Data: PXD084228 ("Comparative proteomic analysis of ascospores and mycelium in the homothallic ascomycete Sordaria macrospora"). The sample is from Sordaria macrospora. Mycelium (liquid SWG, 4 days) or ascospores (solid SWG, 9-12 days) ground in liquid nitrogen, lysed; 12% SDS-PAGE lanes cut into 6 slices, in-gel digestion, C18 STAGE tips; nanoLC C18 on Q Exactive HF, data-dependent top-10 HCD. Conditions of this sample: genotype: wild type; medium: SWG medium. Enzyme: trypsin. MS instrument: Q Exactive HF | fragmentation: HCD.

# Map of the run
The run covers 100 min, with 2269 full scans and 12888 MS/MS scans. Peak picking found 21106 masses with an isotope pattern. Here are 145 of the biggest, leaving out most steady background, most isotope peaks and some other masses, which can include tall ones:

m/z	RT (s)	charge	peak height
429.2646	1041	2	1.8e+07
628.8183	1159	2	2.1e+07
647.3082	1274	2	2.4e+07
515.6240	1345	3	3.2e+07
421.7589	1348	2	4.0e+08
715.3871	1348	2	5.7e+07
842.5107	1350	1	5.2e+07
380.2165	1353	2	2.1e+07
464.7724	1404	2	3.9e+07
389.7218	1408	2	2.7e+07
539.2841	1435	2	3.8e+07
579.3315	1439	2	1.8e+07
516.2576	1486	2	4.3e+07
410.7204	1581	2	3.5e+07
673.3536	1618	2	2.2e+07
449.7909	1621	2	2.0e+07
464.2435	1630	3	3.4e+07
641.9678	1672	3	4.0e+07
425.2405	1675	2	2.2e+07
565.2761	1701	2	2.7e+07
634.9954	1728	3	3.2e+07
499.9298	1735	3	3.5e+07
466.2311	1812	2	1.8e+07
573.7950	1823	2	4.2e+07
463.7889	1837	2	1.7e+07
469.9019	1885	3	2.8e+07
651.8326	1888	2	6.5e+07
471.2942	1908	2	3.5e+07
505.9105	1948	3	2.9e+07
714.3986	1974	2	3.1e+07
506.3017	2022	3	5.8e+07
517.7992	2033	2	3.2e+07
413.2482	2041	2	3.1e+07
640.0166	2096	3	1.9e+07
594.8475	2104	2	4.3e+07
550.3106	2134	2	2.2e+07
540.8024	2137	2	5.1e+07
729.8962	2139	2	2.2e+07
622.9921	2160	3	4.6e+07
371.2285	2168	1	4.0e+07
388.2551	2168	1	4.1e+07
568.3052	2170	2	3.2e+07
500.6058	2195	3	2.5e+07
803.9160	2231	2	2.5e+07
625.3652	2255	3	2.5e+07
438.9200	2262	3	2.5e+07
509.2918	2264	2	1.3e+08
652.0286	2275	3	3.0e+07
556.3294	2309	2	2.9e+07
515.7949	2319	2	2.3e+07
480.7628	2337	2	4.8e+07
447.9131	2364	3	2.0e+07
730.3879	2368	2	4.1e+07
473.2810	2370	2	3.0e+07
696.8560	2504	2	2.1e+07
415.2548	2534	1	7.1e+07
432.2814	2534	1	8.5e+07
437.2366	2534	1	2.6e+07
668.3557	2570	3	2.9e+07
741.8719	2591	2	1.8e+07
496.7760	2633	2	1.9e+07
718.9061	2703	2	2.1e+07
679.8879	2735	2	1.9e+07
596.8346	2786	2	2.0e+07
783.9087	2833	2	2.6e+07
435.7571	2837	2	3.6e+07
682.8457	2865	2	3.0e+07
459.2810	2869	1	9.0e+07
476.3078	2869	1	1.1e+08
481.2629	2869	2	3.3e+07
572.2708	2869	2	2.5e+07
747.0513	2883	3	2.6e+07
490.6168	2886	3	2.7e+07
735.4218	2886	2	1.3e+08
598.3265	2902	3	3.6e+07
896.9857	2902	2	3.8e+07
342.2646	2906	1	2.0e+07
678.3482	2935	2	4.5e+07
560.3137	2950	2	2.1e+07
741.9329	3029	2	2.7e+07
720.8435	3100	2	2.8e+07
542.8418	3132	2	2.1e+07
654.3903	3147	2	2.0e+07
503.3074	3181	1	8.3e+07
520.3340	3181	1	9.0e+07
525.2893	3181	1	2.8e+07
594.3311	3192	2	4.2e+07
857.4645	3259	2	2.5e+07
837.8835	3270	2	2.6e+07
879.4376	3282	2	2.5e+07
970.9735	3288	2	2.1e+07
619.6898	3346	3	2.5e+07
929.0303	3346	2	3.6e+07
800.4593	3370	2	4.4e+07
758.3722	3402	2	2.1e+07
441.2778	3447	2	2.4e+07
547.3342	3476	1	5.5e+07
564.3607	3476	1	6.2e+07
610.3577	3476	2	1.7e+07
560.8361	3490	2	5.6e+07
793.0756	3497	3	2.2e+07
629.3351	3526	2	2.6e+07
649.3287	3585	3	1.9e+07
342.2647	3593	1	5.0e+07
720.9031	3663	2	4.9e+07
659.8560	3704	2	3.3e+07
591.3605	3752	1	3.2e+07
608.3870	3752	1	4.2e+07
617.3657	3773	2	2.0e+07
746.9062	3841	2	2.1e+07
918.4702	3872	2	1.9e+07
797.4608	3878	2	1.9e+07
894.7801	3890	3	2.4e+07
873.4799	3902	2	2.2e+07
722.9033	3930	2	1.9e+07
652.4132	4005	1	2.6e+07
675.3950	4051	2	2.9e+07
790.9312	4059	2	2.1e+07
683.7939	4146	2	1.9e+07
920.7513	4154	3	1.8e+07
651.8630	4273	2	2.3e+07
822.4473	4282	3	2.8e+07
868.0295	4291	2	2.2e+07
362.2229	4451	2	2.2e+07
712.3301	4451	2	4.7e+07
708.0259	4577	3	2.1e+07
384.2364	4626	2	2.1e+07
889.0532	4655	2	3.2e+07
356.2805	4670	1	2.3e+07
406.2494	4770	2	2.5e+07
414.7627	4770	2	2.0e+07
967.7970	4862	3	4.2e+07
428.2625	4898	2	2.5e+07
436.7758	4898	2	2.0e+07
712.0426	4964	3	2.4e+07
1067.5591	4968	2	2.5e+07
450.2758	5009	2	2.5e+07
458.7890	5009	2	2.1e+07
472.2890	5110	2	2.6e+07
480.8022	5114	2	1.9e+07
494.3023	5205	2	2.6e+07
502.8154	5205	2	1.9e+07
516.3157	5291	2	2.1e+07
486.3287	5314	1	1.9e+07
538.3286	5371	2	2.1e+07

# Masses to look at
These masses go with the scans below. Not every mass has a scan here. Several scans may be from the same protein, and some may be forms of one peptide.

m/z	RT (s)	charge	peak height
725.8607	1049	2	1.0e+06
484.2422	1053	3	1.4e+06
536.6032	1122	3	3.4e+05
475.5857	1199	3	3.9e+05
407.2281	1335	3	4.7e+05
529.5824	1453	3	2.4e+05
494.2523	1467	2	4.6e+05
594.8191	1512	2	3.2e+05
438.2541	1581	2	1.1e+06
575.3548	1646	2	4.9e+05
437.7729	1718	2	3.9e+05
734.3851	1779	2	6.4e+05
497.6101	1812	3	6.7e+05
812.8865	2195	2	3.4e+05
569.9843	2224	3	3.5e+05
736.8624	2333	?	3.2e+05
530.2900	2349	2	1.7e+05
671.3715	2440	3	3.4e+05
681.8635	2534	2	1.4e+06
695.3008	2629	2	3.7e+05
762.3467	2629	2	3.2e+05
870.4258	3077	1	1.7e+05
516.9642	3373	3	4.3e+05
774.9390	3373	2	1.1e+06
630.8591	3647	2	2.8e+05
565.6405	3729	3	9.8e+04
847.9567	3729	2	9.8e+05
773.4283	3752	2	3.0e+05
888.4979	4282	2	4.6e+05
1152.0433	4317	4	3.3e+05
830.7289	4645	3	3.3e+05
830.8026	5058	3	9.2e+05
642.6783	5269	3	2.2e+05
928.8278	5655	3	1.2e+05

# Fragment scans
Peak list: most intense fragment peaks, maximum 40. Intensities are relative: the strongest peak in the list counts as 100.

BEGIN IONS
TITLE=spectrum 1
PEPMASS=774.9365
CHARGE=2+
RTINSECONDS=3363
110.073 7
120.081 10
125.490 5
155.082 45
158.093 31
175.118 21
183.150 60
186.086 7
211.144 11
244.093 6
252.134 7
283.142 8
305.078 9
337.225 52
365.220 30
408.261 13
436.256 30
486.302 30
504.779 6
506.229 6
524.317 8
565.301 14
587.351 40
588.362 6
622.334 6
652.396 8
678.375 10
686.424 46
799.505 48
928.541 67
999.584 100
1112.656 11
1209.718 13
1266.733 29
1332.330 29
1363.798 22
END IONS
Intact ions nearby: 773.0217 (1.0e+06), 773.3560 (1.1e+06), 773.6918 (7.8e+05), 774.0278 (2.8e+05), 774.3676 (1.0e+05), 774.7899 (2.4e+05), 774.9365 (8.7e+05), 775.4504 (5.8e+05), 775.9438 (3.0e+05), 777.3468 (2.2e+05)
Match: NAPGPIAELVTPTIR, 0.90
Protein: dihydroorotase (SMACR_05564, A0A8S8ZXF4)
Matched peaks:
155.082,int. PG
158.093,a2
175.118,y1
183.150,int. PI-CO
186.086,b2
211.144,int. PI
252.134,int. PGP
283.142,b3
365.220,int. PGPI
436.256,int. PGPIA
486.302,y4
565.301,int. PGPIAE
587.351,y5
686.424,y6
799.505,y7
928.541,y8
999.584,y9
1112.656,y10
1209.718,y11
1266.733,y12
1363.798,y13

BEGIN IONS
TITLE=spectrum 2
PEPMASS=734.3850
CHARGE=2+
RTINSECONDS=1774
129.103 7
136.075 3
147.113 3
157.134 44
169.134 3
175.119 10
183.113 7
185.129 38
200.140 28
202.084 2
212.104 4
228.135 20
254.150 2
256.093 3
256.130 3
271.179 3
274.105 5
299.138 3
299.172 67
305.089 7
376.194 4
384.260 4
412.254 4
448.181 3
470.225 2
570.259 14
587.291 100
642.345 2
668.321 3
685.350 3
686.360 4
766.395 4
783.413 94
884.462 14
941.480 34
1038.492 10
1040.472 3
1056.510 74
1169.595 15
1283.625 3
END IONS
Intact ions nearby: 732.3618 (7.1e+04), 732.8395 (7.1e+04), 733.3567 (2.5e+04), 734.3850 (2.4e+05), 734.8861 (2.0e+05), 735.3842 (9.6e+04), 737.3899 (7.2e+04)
Match: ALNLN[Deamidated]GTPVPNSNR, 0.99
Protein: RRM domain-containing protein (SMACR_01453, A0A8S8ZVD5)
Matched peaks:
157.134,a2
175.119,y1
185.129,b2
200.140,int. LN-CO
202.084,int. NS
212.104,int. PN
228.135,int. LN
256.093,int. N[Deamidated]GT-H2O
256.130,int. GTP
271.179,a3
274.105,int. N[Deamidated]GT
299.138,int. PNS
299.172,b3
376.194,y3
384.260,a4
412.254,b4
570.259,y5-NH3
587.291,y5
668.321,b7-NH3
685.350,b7
686.360,y6
783.413,y7
884.462,y8
941.480,y9
1038.492,y10-H2O
1056.510,y10
1169.595,y11
1283.625,y12

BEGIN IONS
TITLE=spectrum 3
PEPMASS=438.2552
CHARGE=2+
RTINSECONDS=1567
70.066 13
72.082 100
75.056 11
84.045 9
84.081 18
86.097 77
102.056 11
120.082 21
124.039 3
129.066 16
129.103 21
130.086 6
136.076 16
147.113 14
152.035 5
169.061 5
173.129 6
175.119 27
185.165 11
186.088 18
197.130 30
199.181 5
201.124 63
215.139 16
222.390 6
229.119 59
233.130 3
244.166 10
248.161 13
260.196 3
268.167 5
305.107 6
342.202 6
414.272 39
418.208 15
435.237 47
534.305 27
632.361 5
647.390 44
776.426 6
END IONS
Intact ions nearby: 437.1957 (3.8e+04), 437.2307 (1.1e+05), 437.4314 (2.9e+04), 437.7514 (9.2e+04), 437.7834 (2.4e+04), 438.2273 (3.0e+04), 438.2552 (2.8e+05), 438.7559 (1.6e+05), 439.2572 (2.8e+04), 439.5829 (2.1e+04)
Match: VEIVPYR, 0.99
Protein: dihydroorotase (SMACR_05564, A0A8S8ZXF4)
Matched peaks:
70.066,imm. P
72.082,imm. V
84.045,imm. E-H2O
86.097,imm. L/I
102.056,imm. E
136.076,imm. Y
175.119,y1
197.130,int. VP
201.124,a2
229.119,b2
342.202,b3
418.208,y3-NH3
435.237,y3
534.305,y4
647.390,y5
776.426,y6

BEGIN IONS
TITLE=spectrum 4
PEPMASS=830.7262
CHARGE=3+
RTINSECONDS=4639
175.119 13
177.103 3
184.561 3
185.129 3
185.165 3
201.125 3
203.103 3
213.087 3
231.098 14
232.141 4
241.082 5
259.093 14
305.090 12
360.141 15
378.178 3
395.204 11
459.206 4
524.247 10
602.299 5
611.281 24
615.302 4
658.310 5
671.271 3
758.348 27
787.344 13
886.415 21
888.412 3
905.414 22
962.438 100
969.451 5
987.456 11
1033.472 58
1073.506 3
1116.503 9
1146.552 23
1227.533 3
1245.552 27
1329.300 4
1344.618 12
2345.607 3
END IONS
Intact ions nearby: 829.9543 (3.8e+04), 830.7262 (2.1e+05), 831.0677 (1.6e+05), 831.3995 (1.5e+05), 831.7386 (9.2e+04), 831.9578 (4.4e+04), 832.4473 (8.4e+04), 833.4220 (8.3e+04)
Match: GDVKEEEVTEEVLAGFFSEYGR, 0.99
Protein: dihydroorotase (SMACR_05564, A0A8S8ZXF4)
Matched peaks:
175.119,y1
185.129,int. LA
201.125,int. VT
203.103,int. TE-CO
213.087,int. TE-H2O
231.098,int. TE
232.141,y2
241.082,int. EE-H2O
259.093,int. EE
360.141,int. TEE
378.178,y3-NH3
395.204,y3
459.206,int. EEVT
524.247,y4
611.281,y5
658.310,b6
758.348,y6
787.344,b7
886.415,b8
905.414,y7
962.438,y8
969.451,b9-H2O
987.456,b9
1033.472,y9
1116.503,b10
1146.552,y10
1227.533,b11-H2O
1245.552,b11
1344.618,b12

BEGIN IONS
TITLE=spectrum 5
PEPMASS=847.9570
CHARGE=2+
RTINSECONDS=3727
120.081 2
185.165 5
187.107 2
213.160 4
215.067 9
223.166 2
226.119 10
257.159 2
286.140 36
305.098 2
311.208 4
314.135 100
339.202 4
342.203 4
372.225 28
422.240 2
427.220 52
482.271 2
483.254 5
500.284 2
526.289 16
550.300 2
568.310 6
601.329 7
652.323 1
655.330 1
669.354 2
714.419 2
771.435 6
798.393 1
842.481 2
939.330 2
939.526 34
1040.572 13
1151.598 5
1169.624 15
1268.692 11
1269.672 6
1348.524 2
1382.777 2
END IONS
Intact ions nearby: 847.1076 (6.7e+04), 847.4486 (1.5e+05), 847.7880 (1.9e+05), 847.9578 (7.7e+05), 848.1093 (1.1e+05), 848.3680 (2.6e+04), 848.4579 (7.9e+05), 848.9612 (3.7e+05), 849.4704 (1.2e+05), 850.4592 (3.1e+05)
Match: [Acetyl]-GDVLVETPAGLTQPQK, 0.99
Protein: 26S proteasome regulatory subunit 6B homolog (SMACR_03700, A0A8S9A389)
Matched peaks:
185.165,int. VL-CO
213.160,int. VL
215.067,b2
226.119,int. QP
257.159,y2-H2O
286.140,a3
314.135,b3
339.202,int. PAGL
342.203,int. LVE
372.225,y3
427.220,b4
482.271,y4-H2O
483.254,y4-NH3
500.284,y4
526.289,b5
568.310,int. PAGLTQ
601.329,y5
655.330,b6
714.419,y6
771.435,y7
842.481,y8
939.526,y9
1040.572,y10
1151.598,y11-H2O
1169.624,y11
1268.692,y12

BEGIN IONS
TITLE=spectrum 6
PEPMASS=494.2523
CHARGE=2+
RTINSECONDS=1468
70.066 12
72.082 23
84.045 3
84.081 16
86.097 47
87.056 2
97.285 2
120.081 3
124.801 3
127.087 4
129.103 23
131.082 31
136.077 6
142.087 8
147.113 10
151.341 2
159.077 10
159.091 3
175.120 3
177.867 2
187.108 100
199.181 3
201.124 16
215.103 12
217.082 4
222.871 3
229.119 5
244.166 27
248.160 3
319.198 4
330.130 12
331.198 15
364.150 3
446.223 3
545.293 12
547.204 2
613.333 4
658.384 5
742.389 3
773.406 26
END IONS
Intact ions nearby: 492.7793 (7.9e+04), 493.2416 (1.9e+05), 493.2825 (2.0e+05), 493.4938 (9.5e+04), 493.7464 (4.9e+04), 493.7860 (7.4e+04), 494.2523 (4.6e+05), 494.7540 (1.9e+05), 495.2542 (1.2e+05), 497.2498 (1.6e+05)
Match: DVDIVDSPK, 0.99
Protein: ANP1 protein (SMACR_05540, A0A8S8ZTX1)
Matched peaks:
70.066,imm. P
72.082,imm. V
84.081,imm. K-NH3
86.097,imm. L/I
129.103,y1-H2O
147.113,y1
187.108,a2
201.124,int. DI-CO
215.103,b2
229.119,int. DI
244.166,y2
330.130,b3
331.198,y3
446.223,y4
545.293,y5
658.384,y6
773.406,y7

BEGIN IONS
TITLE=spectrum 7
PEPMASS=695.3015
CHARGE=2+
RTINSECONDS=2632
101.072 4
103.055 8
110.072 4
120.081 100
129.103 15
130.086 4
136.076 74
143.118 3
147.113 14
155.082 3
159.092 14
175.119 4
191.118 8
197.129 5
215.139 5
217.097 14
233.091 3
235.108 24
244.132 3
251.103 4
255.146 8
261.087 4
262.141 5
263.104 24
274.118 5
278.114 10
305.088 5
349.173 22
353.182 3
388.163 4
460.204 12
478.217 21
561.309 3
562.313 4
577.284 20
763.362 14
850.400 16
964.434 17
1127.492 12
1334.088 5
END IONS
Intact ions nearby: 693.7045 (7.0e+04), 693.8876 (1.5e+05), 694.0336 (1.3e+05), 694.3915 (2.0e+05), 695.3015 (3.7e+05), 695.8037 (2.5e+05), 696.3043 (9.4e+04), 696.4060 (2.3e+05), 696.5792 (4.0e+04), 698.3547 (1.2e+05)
Match: FDYNSWVESDK, 0.99
Protein: ANP1 protein (SMACR_05540, A0A8S8ZTX1)
Matched peaks:
120.081,imm. F
129.103,y1-H2O
130.086,y1-NH3
136.076,imm. Y
147.113,y1
159.092,imm. W
235.108,a2
244.132,y2-H2O
262.141,y2
263.104,b2
274.118,int. SW
278.114,int. YN
349.173,y3
388.163,int. NSW
460.204,y4-H2O
478.217,y4
577.284,y5
763.362,y6
850.400,y7
964.434,y8
1127.492,y9

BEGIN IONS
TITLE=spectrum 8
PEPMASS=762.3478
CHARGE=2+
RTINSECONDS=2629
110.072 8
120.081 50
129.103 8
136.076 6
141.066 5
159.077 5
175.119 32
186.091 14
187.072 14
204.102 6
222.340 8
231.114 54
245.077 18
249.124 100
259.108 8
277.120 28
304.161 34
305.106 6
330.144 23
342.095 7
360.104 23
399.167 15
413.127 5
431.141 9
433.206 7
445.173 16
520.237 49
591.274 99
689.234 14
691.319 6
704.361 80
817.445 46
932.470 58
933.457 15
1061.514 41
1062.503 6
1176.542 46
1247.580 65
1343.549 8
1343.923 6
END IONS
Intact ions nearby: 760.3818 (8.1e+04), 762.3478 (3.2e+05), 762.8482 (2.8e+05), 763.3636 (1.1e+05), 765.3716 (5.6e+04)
Match: EFADEDLLASEER, 0.99
Protein: Ubiquitin carboxyl-terminal hydrolase (SMACR_02561, A0A8S8ZF61)
Matched peaks:
120.081,imm. F
141.066,int. AS-H2O
159.077,int. AS
175.119,y1
187.072,int. AD
245.077,int. DE
249.124,a2
259.108,b2-H2O
277.120,b2
304.161,y2
330.144,b3-H2O
342.095,int. DED-H2O
360.104,int. DED
431.141,int. ADED
433.206,y3
445.173,b4-H2O
520.237,y4
591.274,y5
704.361,y6
817.445,y7
932.470,y8
1061.514,y9
1176.542,y10
1247.580,y11

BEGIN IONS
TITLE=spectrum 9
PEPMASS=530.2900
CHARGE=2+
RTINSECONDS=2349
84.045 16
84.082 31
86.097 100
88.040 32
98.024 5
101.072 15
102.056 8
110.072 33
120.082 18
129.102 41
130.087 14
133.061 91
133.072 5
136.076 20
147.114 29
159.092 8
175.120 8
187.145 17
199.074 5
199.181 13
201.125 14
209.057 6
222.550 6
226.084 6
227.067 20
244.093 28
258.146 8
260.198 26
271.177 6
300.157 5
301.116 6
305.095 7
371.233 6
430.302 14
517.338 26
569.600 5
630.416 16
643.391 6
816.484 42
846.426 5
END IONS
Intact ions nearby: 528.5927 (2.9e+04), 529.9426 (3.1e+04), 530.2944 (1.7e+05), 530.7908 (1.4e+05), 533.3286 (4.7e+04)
Match: DQGELSGILK, 0.99
Protein: NADH-cytochrome b5 reductase (SMACR_02843, A0A8S8ZPZ1)
Matched peaks:
84.045,imm. E-H2O
84.082,imm. K-NH3
86.097,imm. L/I
88.040,a1
101.072,imm. Q
102.056,imm. E
129.102,y1-H2O
130.087,y1-NH3
147.114,y1
201.125,int. LS
226.084,b2-H2O
227.067,b2-NH3
244.093,b2
258.146,int. LSG
260.198,y2
300.157,int. GEL
301.116,b3
371.233,y7-H2O^2+
430.302,y4
517.338,y5
630.416,y6
816.484,y8

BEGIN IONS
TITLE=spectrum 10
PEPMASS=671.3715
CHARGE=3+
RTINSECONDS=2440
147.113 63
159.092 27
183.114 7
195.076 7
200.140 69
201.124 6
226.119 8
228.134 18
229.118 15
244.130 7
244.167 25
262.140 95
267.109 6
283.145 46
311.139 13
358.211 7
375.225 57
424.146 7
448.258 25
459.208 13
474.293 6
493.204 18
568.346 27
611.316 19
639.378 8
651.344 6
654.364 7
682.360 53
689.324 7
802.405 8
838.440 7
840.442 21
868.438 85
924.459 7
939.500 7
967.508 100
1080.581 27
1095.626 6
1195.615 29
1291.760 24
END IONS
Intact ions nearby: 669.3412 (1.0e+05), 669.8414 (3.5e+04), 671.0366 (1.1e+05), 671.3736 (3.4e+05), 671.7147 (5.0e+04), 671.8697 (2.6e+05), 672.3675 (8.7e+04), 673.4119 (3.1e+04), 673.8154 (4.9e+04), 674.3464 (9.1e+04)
Match: no reliable match

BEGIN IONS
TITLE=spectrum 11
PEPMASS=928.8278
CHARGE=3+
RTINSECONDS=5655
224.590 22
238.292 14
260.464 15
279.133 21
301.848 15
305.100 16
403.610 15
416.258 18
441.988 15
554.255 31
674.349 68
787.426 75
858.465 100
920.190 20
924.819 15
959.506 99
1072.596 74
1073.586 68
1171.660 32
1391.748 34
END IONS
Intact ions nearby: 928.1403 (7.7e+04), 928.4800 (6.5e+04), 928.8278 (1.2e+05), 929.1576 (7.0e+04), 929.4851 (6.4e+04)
Match: GNTAAGVFTQPYALGYVLTALEEAVAR at M+2, 0.80; or GN[Deamidated]TAAGVFTQPYALGYVLTALEEAVAR at M+1, 0.05
Protein: dihydroorotase (SMACR_05564, A0A8S8ZXF4)
Matched peaks under the best match:
416.258,y4
554.255,b7-NH3
674.349,y6
787.426,y7
858.465,y8
959.506,y9
1072.596,y10
1171.660,y11
1391.748,y13

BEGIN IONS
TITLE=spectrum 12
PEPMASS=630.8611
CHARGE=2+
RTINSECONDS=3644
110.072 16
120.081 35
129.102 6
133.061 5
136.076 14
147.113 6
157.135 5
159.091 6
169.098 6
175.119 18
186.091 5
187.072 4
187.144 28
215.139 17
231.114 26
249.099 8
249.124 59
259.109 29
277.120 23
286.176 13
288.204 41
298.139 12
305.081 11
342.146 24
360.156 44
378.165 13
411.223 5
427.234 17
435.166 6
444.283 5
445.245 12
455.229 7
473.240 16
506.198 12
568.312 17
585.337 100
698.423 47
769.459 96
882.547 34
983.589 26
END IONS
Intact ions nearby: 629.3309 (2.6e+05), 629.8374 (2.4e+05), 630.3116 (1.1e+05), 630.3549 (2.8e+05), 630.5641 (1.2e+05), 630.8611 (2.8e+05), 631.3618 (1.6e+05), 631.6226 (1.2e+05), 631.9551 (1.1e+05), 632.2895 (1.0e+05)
Match: EFTIALPAEIR at M+1, 0.99
Protein: Ubiquitin carboxyl-terminal hydrolase (SMACR_02561, A0A8S8ZF61)
Matched peaks:
120.081,imm. F
169.098,int. PA
175.119,y1
187.144,int. TI-CO
215.139,int. TI
249.124,a2
259.109,b2-H2O
277.120,b2
286.176,int. TIA
288.204,y2
298.139,int. PAE
360.156,b3-H2O
378.165,b3
411.223,int. LPAE
473.240,b4-H2O
568.312,y5-NH3
585.337,y5
698.423,y6
769.459,y7
882.547,y8
983.589,y9

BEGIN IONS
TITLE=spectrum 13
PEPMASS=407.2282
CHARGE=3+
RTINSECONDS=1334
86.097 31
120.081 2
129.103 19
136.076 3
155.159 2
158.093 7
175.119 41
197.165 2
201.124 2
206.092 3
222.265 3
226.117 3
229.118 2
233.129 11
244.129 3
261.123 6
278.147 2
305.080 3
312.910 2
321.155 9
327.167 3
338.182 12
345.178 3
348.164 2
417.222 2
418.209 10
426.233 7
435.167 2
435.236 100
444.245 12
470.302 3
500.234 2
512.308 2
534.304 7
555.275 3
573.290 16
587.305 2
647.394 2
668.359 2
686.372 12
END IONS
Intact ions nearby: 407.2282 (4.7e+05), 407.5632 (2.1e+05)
Relative to scan 3, this peptide measures about 344.17 Da heavier. Shared peaks include that scan's y1, y3, y4 and y5. Shifted by that mass: that scan's b2 to 573.290 (b5 here), b3 to 686.372 (b6 here).
Match: TDKVEIVPYR, 0.99
Protein: dihydroorotase (SMACR_05564, A0A8S8ZXF4)
Matched peaks:
86.097,imm. L/I
136.076,imm. Y
158.093,y1-NH3
175.119,y1
201.124,int. VE-CO
229.118,int. VE
233.129,int. PY-CO
244.129,int. DK
261.123,int. PY
321.155,y2-NH3
327.167,b3-H2O
338.182,y2
345.178,b3
417.222,y3-H2O
418.209,y3-NH3
426.233,b4-H2O
435.236,y3
444.245,b4
534.304,y4
555.275,b5-H2O
573.290,b5
647.394,y5
668.359,b6-H2O
686.372,b6

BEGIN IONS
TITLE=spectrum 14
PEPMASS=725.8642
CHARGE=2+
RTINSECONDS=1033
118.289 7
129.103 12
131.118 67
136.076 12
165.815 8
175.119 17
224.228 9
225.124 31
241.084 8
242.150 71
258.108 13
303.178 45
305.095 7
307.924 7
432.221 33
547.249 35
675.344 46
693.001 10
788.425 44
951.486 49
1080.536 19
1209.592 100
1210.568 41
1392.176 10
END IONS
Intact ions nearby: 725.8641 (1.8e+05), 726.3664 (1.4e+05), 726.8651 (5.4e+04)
Match: LQEEYIKDEQR, 0.99
Protein: 26S proteasome regulatory subunit 6B homolog (SMACR_03700, A0A8S9A389)
Matched peaks:
136.076,imm. Y
175.119,y1
225.124,b2-NH3
242.150,b2
258.108,int. QE
303.178,y2
432.221,y3
547.249,y4
675.344,y5
788.425,y6
951.486,y7
1080.536,y8
1209.592,y9

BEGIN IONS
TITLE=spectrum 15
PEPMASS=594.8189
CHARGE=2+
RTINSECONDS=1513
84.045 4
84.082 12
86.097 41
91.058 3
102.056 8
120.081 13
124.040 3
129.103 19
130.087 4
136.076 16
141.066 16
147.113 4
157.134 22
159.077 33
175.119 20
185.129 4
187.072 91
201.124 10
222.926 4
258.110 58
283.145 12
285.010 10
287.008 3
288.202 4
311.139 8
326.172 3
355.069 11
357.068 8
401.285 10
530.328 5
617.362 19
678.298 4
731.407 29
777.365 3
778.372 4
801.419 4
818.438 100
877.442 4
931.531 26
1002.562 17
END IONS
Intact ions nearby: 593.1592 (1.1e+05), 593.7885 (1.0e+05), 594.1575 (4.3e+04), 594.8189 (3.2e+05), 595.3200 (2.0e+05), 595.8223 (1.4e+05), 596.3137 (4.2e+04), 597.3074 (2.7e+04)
Match: GEALSNSELIR, 0.99
Protein: Ubiquitin carboxyl-terminal hydrolase (SMACR_02561, A0A8S8ZF61)
Matched peaks:
84.045,imm. E-H2O
86.097,imm. L/I
102.056,imm. E
157.134,int. AL-CO
159.077,a2
175.119,y1
185.129,int. AL
187.072,b2
201.124,int. LS
258.110,b3
288.202,y2
401.285,y3
530.328,y4
617.362,y5
731.407,y6
801.419,y7-NH3
818.438,y7
931.531,y8
1002.562,y9

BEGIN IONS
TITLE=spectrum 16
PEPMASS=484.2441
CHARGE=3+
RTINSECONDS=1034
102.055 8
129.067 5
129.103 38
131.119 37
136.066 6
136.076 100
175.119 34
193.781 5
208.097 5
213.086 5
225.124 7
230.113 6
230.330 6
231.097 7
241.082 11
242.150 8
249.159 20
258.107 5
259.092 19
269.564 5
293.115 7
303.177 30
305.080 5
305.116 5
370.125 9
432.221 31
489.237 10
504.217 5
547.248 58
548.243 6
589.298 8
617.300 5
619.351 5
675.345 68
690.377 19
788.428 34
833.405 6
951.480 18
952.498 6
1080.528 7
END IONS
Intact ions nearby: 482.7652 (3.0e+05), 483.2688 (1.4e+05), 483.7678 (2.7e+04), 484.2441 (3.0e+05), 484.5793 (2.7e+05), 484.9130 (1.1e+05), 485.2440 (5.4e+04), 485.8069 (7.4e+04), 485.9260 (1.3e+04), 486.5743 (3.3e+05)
Same neutral mass as scan 14, at another charge and at about the same time. Recurring here: scan 14's y1, y2, y3, y4, y5, y6, y7 and y8.
Match: LQEEYIKDEQR, 0.99
Protein: 26S proteasome regulatory subunit 6B homolog (SMACR_03700, A0A8S9A389)
Matched peaks:
102.055,imm. E
136.076,imm. Y
175.119,y1
225.124,b2-NH3
230.113,int. QE-CO
231.097,int. EE-CO
241.082,int. EE-H2O
242.150,b2
258.107,int. QE
259.092,int. EE
293.115,int. EY
303.177,y2
432.221,y3
547.248,y4
675.345,y5
788.428,y6
951.480,y7
1080.528,y8

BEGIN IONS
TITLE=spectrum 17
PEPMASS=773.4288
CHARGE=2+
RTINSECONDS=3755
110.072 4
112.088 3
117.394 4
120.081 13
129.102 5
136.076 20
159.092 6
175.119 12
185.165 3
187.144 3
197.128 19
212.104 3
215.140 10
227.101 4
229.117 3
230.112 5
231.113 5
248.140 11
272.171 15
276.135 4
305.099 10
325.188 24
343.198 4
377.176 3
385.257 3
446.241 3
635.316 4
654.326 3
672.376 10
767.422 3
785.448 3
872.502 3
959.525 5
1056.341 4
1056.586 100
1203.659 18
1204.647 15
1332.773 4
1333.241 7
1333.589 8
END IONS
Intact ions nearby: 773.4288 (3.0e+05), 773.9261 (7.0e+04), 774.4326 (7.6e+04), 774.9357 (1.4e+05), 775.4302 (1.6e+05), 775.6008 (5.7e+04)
Match: LTQFPSSITWIPR, 0.99
Protein: precorrin-2 dehydrogenase (SMACR_07291, A0A8S8ZLY9)
Matched peaks:
112.088,imm. R-NH3
120.081,imm. F
159.092,imm. W
175.119,y1
187.144,a2
197.128,b2-H2O
212.104,int. TQ-H2O
215.140,b2
230.112,int. TQ
248.140,int. QF-CO
272.171,y2
276.135,int. QF
325.188,b3-H2O
343.198,b3
385.257,y3
872.502,y7
959.525,y8
1056.586,y9
1203.659,y10

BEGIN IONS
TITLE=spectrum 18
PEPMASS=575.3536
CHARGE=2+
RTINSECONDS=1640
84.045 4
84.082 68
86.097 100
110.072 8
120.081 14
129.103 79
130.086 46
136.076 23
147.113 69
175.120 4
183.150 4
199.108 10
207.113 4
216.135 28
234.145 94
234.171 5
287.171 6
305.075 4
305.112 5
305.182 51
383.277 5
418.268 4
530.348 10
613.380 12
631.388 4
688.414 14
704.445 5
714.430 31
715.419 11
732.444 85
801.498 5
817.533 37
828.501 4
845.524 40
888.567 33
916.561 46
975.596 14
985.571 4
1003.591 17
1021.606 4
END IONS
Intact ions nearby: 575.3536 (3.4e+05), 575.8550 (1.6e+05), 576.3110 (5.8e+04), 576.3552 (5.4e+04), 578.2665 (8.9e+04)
Match: RLIFTTIASK, 0.99
Protein: 26S proteasome regulatory subunit 6B homolog (SMACR_03700, A0A8S9A389)
Matched peaks:
84.082,imm. K-NH3
86.097,imm. L/I
120.081,imm. F
129.103,y1-H2O
130.086,y1-NH3
147.113,y1
216.135,y2-H2O
234.145,y2
287.171,y3-H2O
305.182,y3
383.277,b3
418.268,y4
530.348,b4
613.380,b5-H2O
631.388,b5
704.445,a6
714.430,b6-H2O
715.419,b6-NH3
732.444,b6
817.533,a7
828.501,b7-NH3
845.524,b7
888.567,a8
916.561,b8
975.596,y9-H2O
1003.591,b9

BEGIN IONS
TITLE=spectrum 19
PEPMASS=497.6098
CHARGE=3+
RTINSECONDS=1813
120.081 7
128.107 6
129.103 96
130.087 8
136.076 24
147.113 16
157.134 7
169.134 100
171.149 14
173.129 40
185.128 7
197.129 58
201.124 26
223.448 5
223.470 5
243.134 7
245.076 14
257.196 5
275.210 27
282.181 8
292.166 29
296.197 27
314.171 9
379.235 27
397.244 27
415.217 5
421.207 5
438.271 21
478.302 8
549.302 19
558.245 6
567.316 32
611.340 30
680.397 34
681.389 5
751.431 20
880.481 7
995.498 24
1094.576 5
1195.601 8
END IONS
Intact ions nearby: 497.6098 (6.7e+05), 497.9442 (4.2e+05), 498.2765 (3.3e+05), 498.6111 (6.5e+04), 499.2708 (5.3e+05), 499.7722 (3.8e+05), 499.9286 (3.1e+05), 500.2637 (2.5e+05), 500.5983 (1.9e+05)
Match: PVVTVDEALEYKK, 0.99
Protein: dihydroorotase (SMACR_05564, A0A8S8ZXF4)
Matched peaks:
129.103,y1-H2O
130.087,y1-NH3
136.076,imm. Y
147.113,y1
157.134,int. AL-CO
169.134,a2
173.129,int. VT-CO
185.128,int. AL
197.129,b2
201.124,int. VT
243.134,int. LE
245.076,int. DE
257.196,y2-H2O
275.210,y2
292.166,int. YK
296.197,b3
314.171,int. EAL
379.235,b4-H2O
397.244,b4
415.217,int. VTVD
421.207,int. EYK
438.271,y3
478.302,b5-H2O
549.302,y4-H2O
567.316,y4
611.340,b6
680.397,y5
751.431,y6
880.481,y7
995.498,y8
1094.576,y9
1195.601,y10

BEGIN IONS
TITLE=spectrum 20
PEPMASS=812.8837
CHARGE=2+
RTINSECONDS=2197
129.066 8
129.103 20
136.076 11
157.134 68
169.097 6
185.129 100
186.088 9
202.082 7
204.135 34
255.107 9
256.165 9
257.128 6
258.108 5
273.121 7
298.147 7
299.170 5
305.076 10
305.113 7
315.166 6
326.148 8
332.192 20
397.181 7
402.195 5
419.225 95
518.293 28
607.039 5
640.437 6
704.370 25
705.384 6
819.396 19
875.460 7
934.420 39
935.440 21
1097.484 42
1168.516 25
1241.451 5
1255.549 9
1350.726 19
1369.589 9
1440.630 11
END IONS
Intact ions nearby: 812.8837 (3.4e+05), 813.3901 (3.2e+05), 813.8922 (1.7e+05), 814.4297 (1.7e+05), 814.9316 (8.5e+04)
Match: LAAGGSAYDDWVSQGK, 0.99
Protein: Ubiquitin carboxyl-terminal hydrolase (SMACR_02561, A0A8S8ZF61)
Matched peaks:
129.066,int. AG
129.103,y1-H2O
136.076,imm. Y
157.134,a2
185.129,b2
186.088,int. QG
202.082,int. GGS
204.135,y2
256.165,b3
315.166,y3-NH3
332.192,y3
402.195,y4-NH3
419.225,y4
518.293,y5
704.370,y6
819.396,y7
934.420,y8
1097.484,y9
1168.516,y10
1255.549,y11
1369.589,y13
1440.630,y14

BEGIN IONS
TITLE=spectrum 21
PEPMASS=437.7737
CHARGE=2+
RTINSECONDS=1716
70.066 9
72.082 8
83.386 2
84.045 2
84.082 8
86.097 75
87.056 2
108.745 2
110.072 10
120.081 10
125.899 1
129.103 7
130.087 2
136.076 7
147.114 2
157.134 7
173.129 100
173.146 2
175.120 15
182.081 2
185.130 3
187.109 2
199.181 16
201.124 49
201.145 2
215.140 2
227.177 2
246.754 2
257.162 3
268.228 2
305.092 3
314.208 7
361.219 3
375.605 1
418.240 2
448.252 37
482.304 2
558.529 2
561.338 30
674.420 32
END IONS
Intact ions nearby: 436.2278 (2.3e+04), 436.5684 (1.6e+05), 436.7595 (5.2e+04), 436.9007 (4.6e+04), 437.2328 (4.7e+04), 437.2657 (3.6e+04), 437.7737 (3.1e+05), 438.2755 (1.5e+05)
Match: SLLISSVR, 0.99
Protein: Aldolase (SMACR_07611, A0A8S9A0F1)
Matched peaks:
72.082,imm. V
86.097,imm. L/I
173.129,a2
175.120,y1
187.109,int. SV
199.181,int. LL-CO
201.124,b2
227.177,int. LL
257.162,y2-NH3
314.208,b3
361.219,y3
448.252,y4
561.338,y5
674.420,y6

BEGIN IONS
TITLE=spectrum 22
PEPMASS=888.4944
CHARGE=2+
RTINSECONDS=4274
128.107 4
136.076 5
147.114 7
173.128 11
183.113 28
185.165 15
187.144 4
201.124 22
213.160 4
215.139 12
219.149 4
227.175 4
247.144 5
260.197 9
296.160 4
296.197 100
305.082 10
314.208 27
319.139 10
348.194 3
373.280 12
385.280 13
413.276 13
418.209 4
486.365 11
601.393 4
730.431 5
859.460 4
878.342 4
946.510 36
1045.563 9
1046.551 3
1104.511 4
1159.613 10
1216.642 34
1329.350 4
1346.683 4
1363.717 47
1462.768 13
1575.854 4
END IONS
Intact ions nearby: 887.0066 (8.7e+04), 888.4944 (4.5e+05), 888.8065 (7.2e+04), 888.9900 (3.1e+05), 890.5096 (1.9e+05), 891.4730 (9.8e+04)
Match: VTLVFGNVSEEDILLK, 0.99
Protein: NADH-cytochrome b5 reductase (SMACR_02843, A0A8S8ZPZ1)
Matched peaks:
147.114,y1
173.128,a2
183.113,b2-H2O
185.165,int. LV-CO
187.144,int. TL-CO
201.124,b2
213.160,int. LV
215.139,int. TL
219.149,int. VF-CO
227.175,int. IL
247.144,int. VF
260.197,y2
296.197,b3-H2O
314.208,b3
319.139,int. FGN
373.280,y3
385.280,a4
413.276,b4
418.209,int. VFGN
486.365,y4
601.393,y5
730.431,y6
946.510,y8
1045.563,y9
1046.551,b10
1159.613,y10
1216.642,y11
1346.683,y12-NH3
1363.717,y12
1462.768,y13
1575.854,y14

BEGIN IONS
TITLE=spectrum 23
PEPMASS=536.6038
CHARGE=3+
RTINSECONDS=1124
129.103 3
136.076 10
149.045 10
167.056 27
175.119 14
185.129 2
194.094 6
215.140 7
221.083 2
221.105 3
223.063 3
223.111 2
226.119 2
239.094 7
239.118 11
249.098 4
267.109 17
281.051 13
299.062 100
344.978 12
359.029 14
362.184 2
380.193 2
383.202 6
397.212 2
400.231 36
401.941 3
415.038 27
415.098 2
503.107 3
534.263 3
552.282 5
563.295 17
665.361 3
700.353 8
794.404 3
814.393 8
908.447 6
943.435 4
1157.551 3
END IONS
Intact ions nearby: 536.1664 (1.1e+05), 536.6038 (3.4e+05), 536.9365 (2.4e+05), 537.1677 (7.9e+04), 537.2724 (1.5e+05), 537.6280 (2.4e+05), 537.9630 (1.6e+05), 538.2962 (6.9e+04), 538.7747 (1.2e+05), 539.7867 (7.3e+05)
Match: HELATLENHYPQR, 0.99
Protein: NADH-cytochrome b5 reductase (SMACR_02843, A0A8S8ZPZ1)
Matched peaks:
136.076,imm. Y
175.119,y1
226.119,b4^2+
239.118,a2
249.098,b2-H2O
267.109,b2
362.184,b3-H2O
380.193,b3
383.202,y3-NH3
400.231,y3
534.263,b5-H2O
552.282,b5
563.295,y4
665.361,b6
700.353,y5
794.404,b7
814.393,y6
908.447,b8
943.435,y7
1157.551,y9

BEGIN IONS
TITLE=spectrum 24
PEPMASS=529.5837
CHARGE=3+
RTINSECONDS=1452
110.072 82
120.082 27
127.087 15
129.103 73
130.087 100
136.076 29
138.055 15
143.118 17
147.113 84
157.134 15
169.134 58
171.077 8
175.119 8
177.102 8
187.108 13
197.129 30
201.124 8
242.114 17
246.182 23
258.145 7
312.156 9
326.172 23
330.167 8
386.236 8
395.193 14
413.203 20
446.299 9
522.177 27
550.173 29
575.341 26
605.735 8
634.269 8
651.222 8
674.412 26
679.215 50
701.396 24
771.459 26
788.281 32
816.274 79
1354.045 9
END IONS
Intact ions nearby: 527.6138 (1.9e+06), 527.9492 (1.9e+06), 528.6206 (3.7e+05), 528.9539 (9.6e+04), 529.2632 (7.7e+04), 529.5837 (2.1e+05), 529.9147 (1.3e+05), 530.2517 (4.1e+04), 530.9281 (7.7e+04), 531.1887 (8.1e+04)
Match: C[Pyro-carbamidomethyl]GPDHEHPVESLVK, 0.70; or something unlisted, 0.30
Protein: allantoicase (SMACR_02497, A0A8S8ZGK0), if the peptide is right
Matched peaks:
110.072,imm. H
129.103,y1-H2O
130.087,y1-NH3
147.113,y1
169.134,int. PV-CO
197.129,int. PV
201.124,int. SL
246.182,y2
312.156,int. ESL-H2O
326.172,int. PVE
330.167,int. ESL
386.236,y7^2+
413.203,int. PVES
446.299,y4
522.177,a5
550.173,b5
575.341,y5
605.735,b11-H2O^2+
651.222,a6
674.412,y6
679.215,b6
771.459,y7
788.281,a7
816.274,b7

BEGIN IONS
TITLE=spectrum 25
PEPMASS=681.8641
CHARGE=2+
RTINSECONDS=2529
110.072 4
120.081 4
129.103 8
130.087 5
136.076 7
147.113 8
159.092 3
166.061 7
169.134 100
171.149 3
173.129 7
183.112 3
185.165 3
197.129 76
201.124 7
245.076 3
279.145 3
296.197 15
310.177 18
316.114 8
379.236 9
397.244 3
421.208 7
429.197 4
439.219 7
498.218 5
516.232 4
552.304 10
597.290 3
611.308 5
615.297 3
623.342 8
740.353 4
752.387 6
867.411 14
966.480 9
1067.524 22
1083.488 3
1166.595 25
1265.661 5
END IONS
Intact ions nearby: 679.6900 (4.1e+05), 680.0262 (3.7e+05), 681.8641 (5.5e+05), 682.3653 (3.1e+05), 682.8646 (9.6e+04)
Compared with scan 19, the neutral mass is about 128.09 Da lighter. Recurring here: scan 19's b2, b3, b4 and y1. Moved by the same mass: that scan's y3 to 310.177 (y2 here), y4 to 439.219 (y3 here), y5 to 552.304 (y4 here), y6 to 623.342 (y5 here), y7 to 752.387 (y6 here).
Match: PVVTVDEALEYK, 0.99
Protein: dihydroorotase (SMACR_05564, A0A8S8ZXF4)
Matched peaks:
129.103,y1-H2O
130.087,y1-NH3
136.076,imm. Y
147.113,y1
169.134,a2
173.129,int. VT-CO
183.112,int. VT-H2O
197.129,b2
201.124,int. VT
245.076,int. DE
296.197,b3
310.177,y2
316.114,int. DEA
379.236,b4-H2O
397.244,b4
421.208,y3-H2O
429.197,int. DEAL
439.219,y3
552.304,y4
623.342,y5
752.387,y6
867.411,y7
966.480,y8
1067.524,y9
1166.595,y10
1265.661,y11

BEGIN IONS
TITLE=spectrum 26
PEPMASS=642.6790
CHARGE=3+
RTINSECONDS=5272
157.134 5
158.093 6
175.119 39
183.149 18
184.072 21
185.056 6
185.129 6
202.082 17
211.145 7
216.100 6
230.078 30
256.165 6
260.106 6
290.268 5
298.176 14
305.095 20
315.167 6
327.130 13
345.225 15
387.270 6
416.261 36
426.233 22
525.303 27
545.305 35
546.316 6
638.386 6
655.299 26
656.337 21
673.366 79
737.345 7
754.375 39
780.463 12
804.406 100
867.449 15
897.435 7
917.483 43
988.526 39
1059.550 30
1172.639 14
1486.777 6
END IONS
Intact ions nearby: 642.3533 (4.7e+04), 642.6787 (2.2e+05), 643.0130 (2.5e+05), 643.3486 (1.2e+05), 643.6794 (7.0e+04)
Match: NDPLSGAVIAAIMQEAGLR, 0.99
Protein: 26S proteasome regulatory subunit 6B homolog (SMACR_03700, A0A8S9A389)
Matched peaks:
157.134,int. IA-CO
158.093,y1-NH3
175.119,y1
183.149,int. PL-CO
185.129,int. IA
202.082,a2
211.145,int. PL
216.100,int. SGA
230.078,b2
256.165,int. IAA
260.106,int. MQ
298.176,int. PLS
315.167,int. SGAV
327.130,b3
345.225,y3
416.261,y4
426.233,int. PLSGA
525.303,int. PLSGAV
545.305,y5
655.299,b7
656.337,y6-NH3
673.366,y6
737.345,b8-NH3
754.375,b8
804.406,y7
867.449,b9
917.483,y8
988.526,y9
1059.550,y10
1172.639,y11

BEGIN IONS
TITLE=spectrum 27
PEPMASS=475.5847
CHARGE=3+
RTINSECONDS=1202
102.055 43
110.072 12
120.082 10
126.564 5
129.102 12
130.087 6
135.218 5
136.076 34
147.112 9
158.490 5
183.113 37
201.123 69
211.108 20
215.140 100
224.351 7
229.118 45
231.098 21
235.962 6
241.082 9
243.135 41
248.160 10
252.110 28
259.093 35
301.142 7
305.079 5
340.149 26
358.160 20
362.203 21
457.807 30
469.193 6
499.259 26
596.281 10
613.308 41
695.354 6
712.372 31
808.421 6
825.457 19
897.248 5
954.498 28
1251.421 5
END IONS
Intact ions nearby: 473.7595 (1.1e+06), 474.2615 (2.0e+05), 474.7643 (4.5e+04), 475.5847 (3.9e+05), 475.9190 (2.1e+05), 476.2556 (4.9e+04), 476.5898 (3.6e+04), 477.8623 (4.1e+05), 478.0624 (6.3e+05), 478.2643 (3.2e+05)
Match: LEEVELVNHNTK, 0.99
Protein: NADH-cytochrome b5 reductase (SMACR_02843, A0A8S8ZPZ1)
Matched peaks:
102.055,imm. E
110.072,imm. H
129.102,y1-H2O
130.087,y1-NH3
147.112,y1
201.123,int. EV-CO
211.108,int. EV-H2O
215.140,a2
229.118,int. EV
231.098,int. EE-CO
241.082,int. EE-H2O
243.135,b2
248.160,y2
252.110,int. NH
259.093,int. EE
340.149,int. EEV-H2O
358.160,int. EEV
362.203,y3
499.259,y4
596.281,y5-NH3
613.308,y5
695.354,b6-H2O
712.372,y6
825.457,y7
954.498,y8

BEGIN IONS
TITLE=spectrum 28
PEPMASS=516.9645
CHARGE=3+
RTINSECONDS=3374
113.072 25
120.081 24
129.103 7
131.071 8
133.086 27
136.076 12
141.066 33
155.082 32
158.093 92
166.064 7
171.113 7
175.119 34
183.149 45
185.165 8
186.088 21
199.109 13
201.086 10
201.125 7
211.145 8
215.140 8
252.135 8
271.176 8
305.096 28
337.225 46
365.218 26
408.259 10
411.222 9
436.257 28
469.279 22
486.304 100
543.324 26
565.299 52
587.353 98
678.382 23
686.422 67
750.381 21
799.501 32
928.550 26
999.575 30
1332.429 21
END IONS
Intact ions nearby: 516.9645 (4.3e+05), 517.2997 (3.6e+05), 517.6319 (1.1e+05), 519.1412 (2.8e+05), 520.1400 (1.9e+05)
The same neutral mass as scan 1, in a different charge state and at about the same time. Shared peaks include scan 1's b2, y1, y4, y5, y6, y7 and y8.
Match: NAPGPIAELVTPTIR, 0.99
Protein: dihydroorotase (SMACR_05564, A0A8S8ZXF4)
Matched peaks:
155.082,int. PG
158.093,a2
171.113,int. TP-CO
175.119,y1
183.149,int. PI-CO
186.088,b2
199.109,int. TP
201.086,int. AE
201.125,int. VT
211.145,int. PI
215.140,int. TI
252.135,int. PGP
271.176,y2-NH3
365.218,int. PGPI
411.222,int. PIAE
436.257,int. PGPIA
469.279,y4-NH3
486.304,y4
565.299,int. PGPIAE
587.353,y5
686.422,y6
750.381,b8
799.501,y7
928.550,y8

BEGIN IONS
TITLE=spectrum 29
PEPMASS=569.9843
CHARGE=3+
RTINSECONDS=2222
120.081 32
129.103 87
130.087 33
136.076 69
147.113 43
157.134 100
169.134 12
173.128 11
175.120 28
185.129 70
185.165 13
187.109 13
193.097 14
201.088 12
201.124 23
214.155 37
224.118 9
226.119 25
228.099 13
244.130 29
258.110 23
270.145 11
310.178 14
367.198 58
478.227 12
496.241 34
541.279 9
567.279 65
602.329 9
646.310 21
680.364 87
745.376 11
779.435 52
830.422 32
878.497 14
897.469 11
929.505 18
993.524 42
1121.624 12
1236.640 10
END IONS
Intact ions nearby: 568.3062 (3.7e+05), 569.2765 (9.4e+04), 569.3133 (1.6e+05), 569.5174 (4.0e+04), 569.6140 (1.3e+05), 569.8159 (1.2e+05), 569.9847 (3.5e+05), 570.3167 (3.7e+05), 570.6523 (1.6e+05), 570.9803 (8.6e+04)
Match: LASSLDKDVVLAEGYK, 0.90
Protein: ANP1 protein (SMACR_05540, A0A8S8ZTX1)
Matched peaks:
129.103,y1-H2O
130.087,y1-NH3
136.076,imm. Y
147.113,y1
157.134,a2
173.128,int. SL-CO
185.129,b2
201.088,int. AE
201.124,int. SL
244.130,int. DK
258.110,int. AEG
310.178,y2
367.198,y3
478.227,y4-H2O
496.241,y4
567.279,y5
680.364,y6
779.435,y7
830.422,b8
878.497,y8
929.505,b9
993.524,y9
1121.624,y10
1236.640,y11

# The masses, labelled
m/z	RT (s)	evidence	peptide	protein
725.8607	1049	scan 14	LQEEYIKDEQR	26S proteasome regulatory subunit 6B homolog (A0A8S9A389)
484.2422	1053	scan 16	LQEEYIKDEQR	26S proteasome regulatory subunit 6B homolog (A0A8S9A389)
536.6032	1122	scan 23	HELATLENHYPQR	NADH-cytochrome b5 reductase (A0A8S8ZPZ1)
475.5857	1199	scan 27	LEEVELVNHNTK	NADH-cytochrome b5 reductase (A0A8S8ZPZ1)
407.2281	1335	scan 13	TDKVEIVPYR	dihydroorotase (A0A8S8ZXF4)
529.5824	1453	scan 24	C[Pyro-carbamidomethyl]GPDHEHPVESLVK (uncertain)	allantoicase (A0A8S8ZGK0), if the peptide is right
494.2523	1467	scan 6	DVDIVDSPK	ANP1 protein (A0A8S8ZTX1)
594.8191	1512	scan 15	GEALSNSELIR	Ubiquitin carboxyl-terminal hydrolase (A0A8S8ZF61)
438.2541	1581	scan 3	VEIVPYR	dihydroorotase (A0A8S8ZXF4)
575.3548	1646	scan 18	RLIFTTIASK	26S proteasome regulatory subunit 6B homolog (A0A8S9A389)
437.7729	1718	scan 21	SLLISSVR	Aldolase (A0A8S9A0F1)
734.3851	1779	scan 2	ALNLN[Deamidated]GTPVPNSNR	RRM domain-containing protein (A0A8S8ZVD5)
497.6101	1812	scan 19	PVVTVDEALEYKK	dihydroorotase (A0A8S8ZXF4)
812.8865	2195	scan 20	LAAGGSAYDDWVSQGK	Ubiquitin carboxyl-terminal hydrolase (A0A8S8ZF61)
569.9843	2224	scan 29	LASSLDKDVVLAEGYK	ANP1 protein (A0A8S8ZTX1)
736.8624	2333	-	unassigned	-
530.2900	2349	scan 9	DQGELSGILK	NADH-cytochrome b5 reductase (A0A8S8ZPZ1)
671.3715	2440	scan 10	unassigned	-
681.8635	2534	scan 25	PVVTVDEALEYK	dihydroorotase (A0A8S8ZXF4)
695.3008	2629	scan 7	FDYNSWVESDK	ANP1 protein (A0A8S8ZTX1)
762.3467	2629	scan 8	EFADEDLLASEER	Ubiquitin carboxyl-terminal hydrolase (A0A8S8ZF61)
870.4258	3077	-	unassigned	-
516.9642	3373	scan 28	NAPGPIAELVTPTIR	dihydroorotase (A0A8S8ZXF4)
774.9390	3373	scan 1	NAPGPIAELVTPTIR	dihydroorotase (A0A8S8ZXF4)
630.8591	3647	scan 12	EFTIALPAEIR at M+1	Ubiquitin carboxyl-terminal hydrolase (A0A8S8ZF61)
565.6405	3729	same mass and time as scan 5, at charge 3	[Acetyl]-GDVLVETPAGLTQPQK	26S proteasome regulatory subunit 6B homolog (A0A8S9A389)
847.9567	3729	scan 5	[Acetyl]-GDVLVETPAGLTQPQK	26S proteasome regulatory subunit 6B homolog (A0A8S9A389)
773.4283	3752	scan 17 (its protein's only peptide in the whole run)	LTQFPSSITWIPR	precorrin-2 dehydrogenase (A0A8S8ZLY9) (rests on one peptide)
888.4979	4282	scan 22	VTLVFGNVSEEDILLK	NADH-cytochrome b5 reductase (A0A8S8ZPZ1)
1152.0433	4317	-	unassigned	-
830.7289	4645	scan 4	GDVKEEEVTEEVLAGFFSEYGR	dihydroorotase (A0A8S8ZXF4)
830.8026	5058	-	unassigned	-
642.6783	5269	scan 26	NDPLSGAVIAAIMQEAGLR	26S proteasome regulatory subunit 6B homolog (A0A8S9A389)
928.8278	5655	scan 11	GNTAAGVFTQPYALGYVLTALEEAVAR at M+2 (uncertain)	dihydroorotase (A0A8S8ZXF4)

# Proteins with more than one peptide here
- Scans 1, 3, 4, 11, 13, 19, 25 and 28: 7 peptides of dihydroorotase (SMACR_05564, A0A8S8ZXF4). These scans cover residues 21-35, 52-64, 262-310 and 337-346 of its 357 residues.
- Scans 5, 14, 16, 18 and 26: 4 peptides of 26S proteasome regulatory subunit 6B homolog (SMACR_03700, A0A8S9A389). These scans cover residues 2-17, 56-66, 343-352 and 368-386 of its 421 residues.
- Scans 6, 7 and 29: 3 peptides of ANP1 protein (SMACR_05540, A0A8S8ZTX1). These scans cover residues 243-251, 284-294 and 298-313 of its 404 residues.
- Scans 8, 12, 15 and 20: 4 peptides of Ubiquitin carboxyl-terminal hydrolase (SMACR_02561, A0A8S8ZF61). These scans cover residues 133-154, 252-264 and 296-311 of its 336 residues.
- Scans 9, 22, 23 and 27: 4 peptides of NADH-cytochrome b5 reductase (SMACR_02843, A0A8S8ZPZ1). These scans cover residues 99-110, 233-261 and 322-331 of its 343 residues.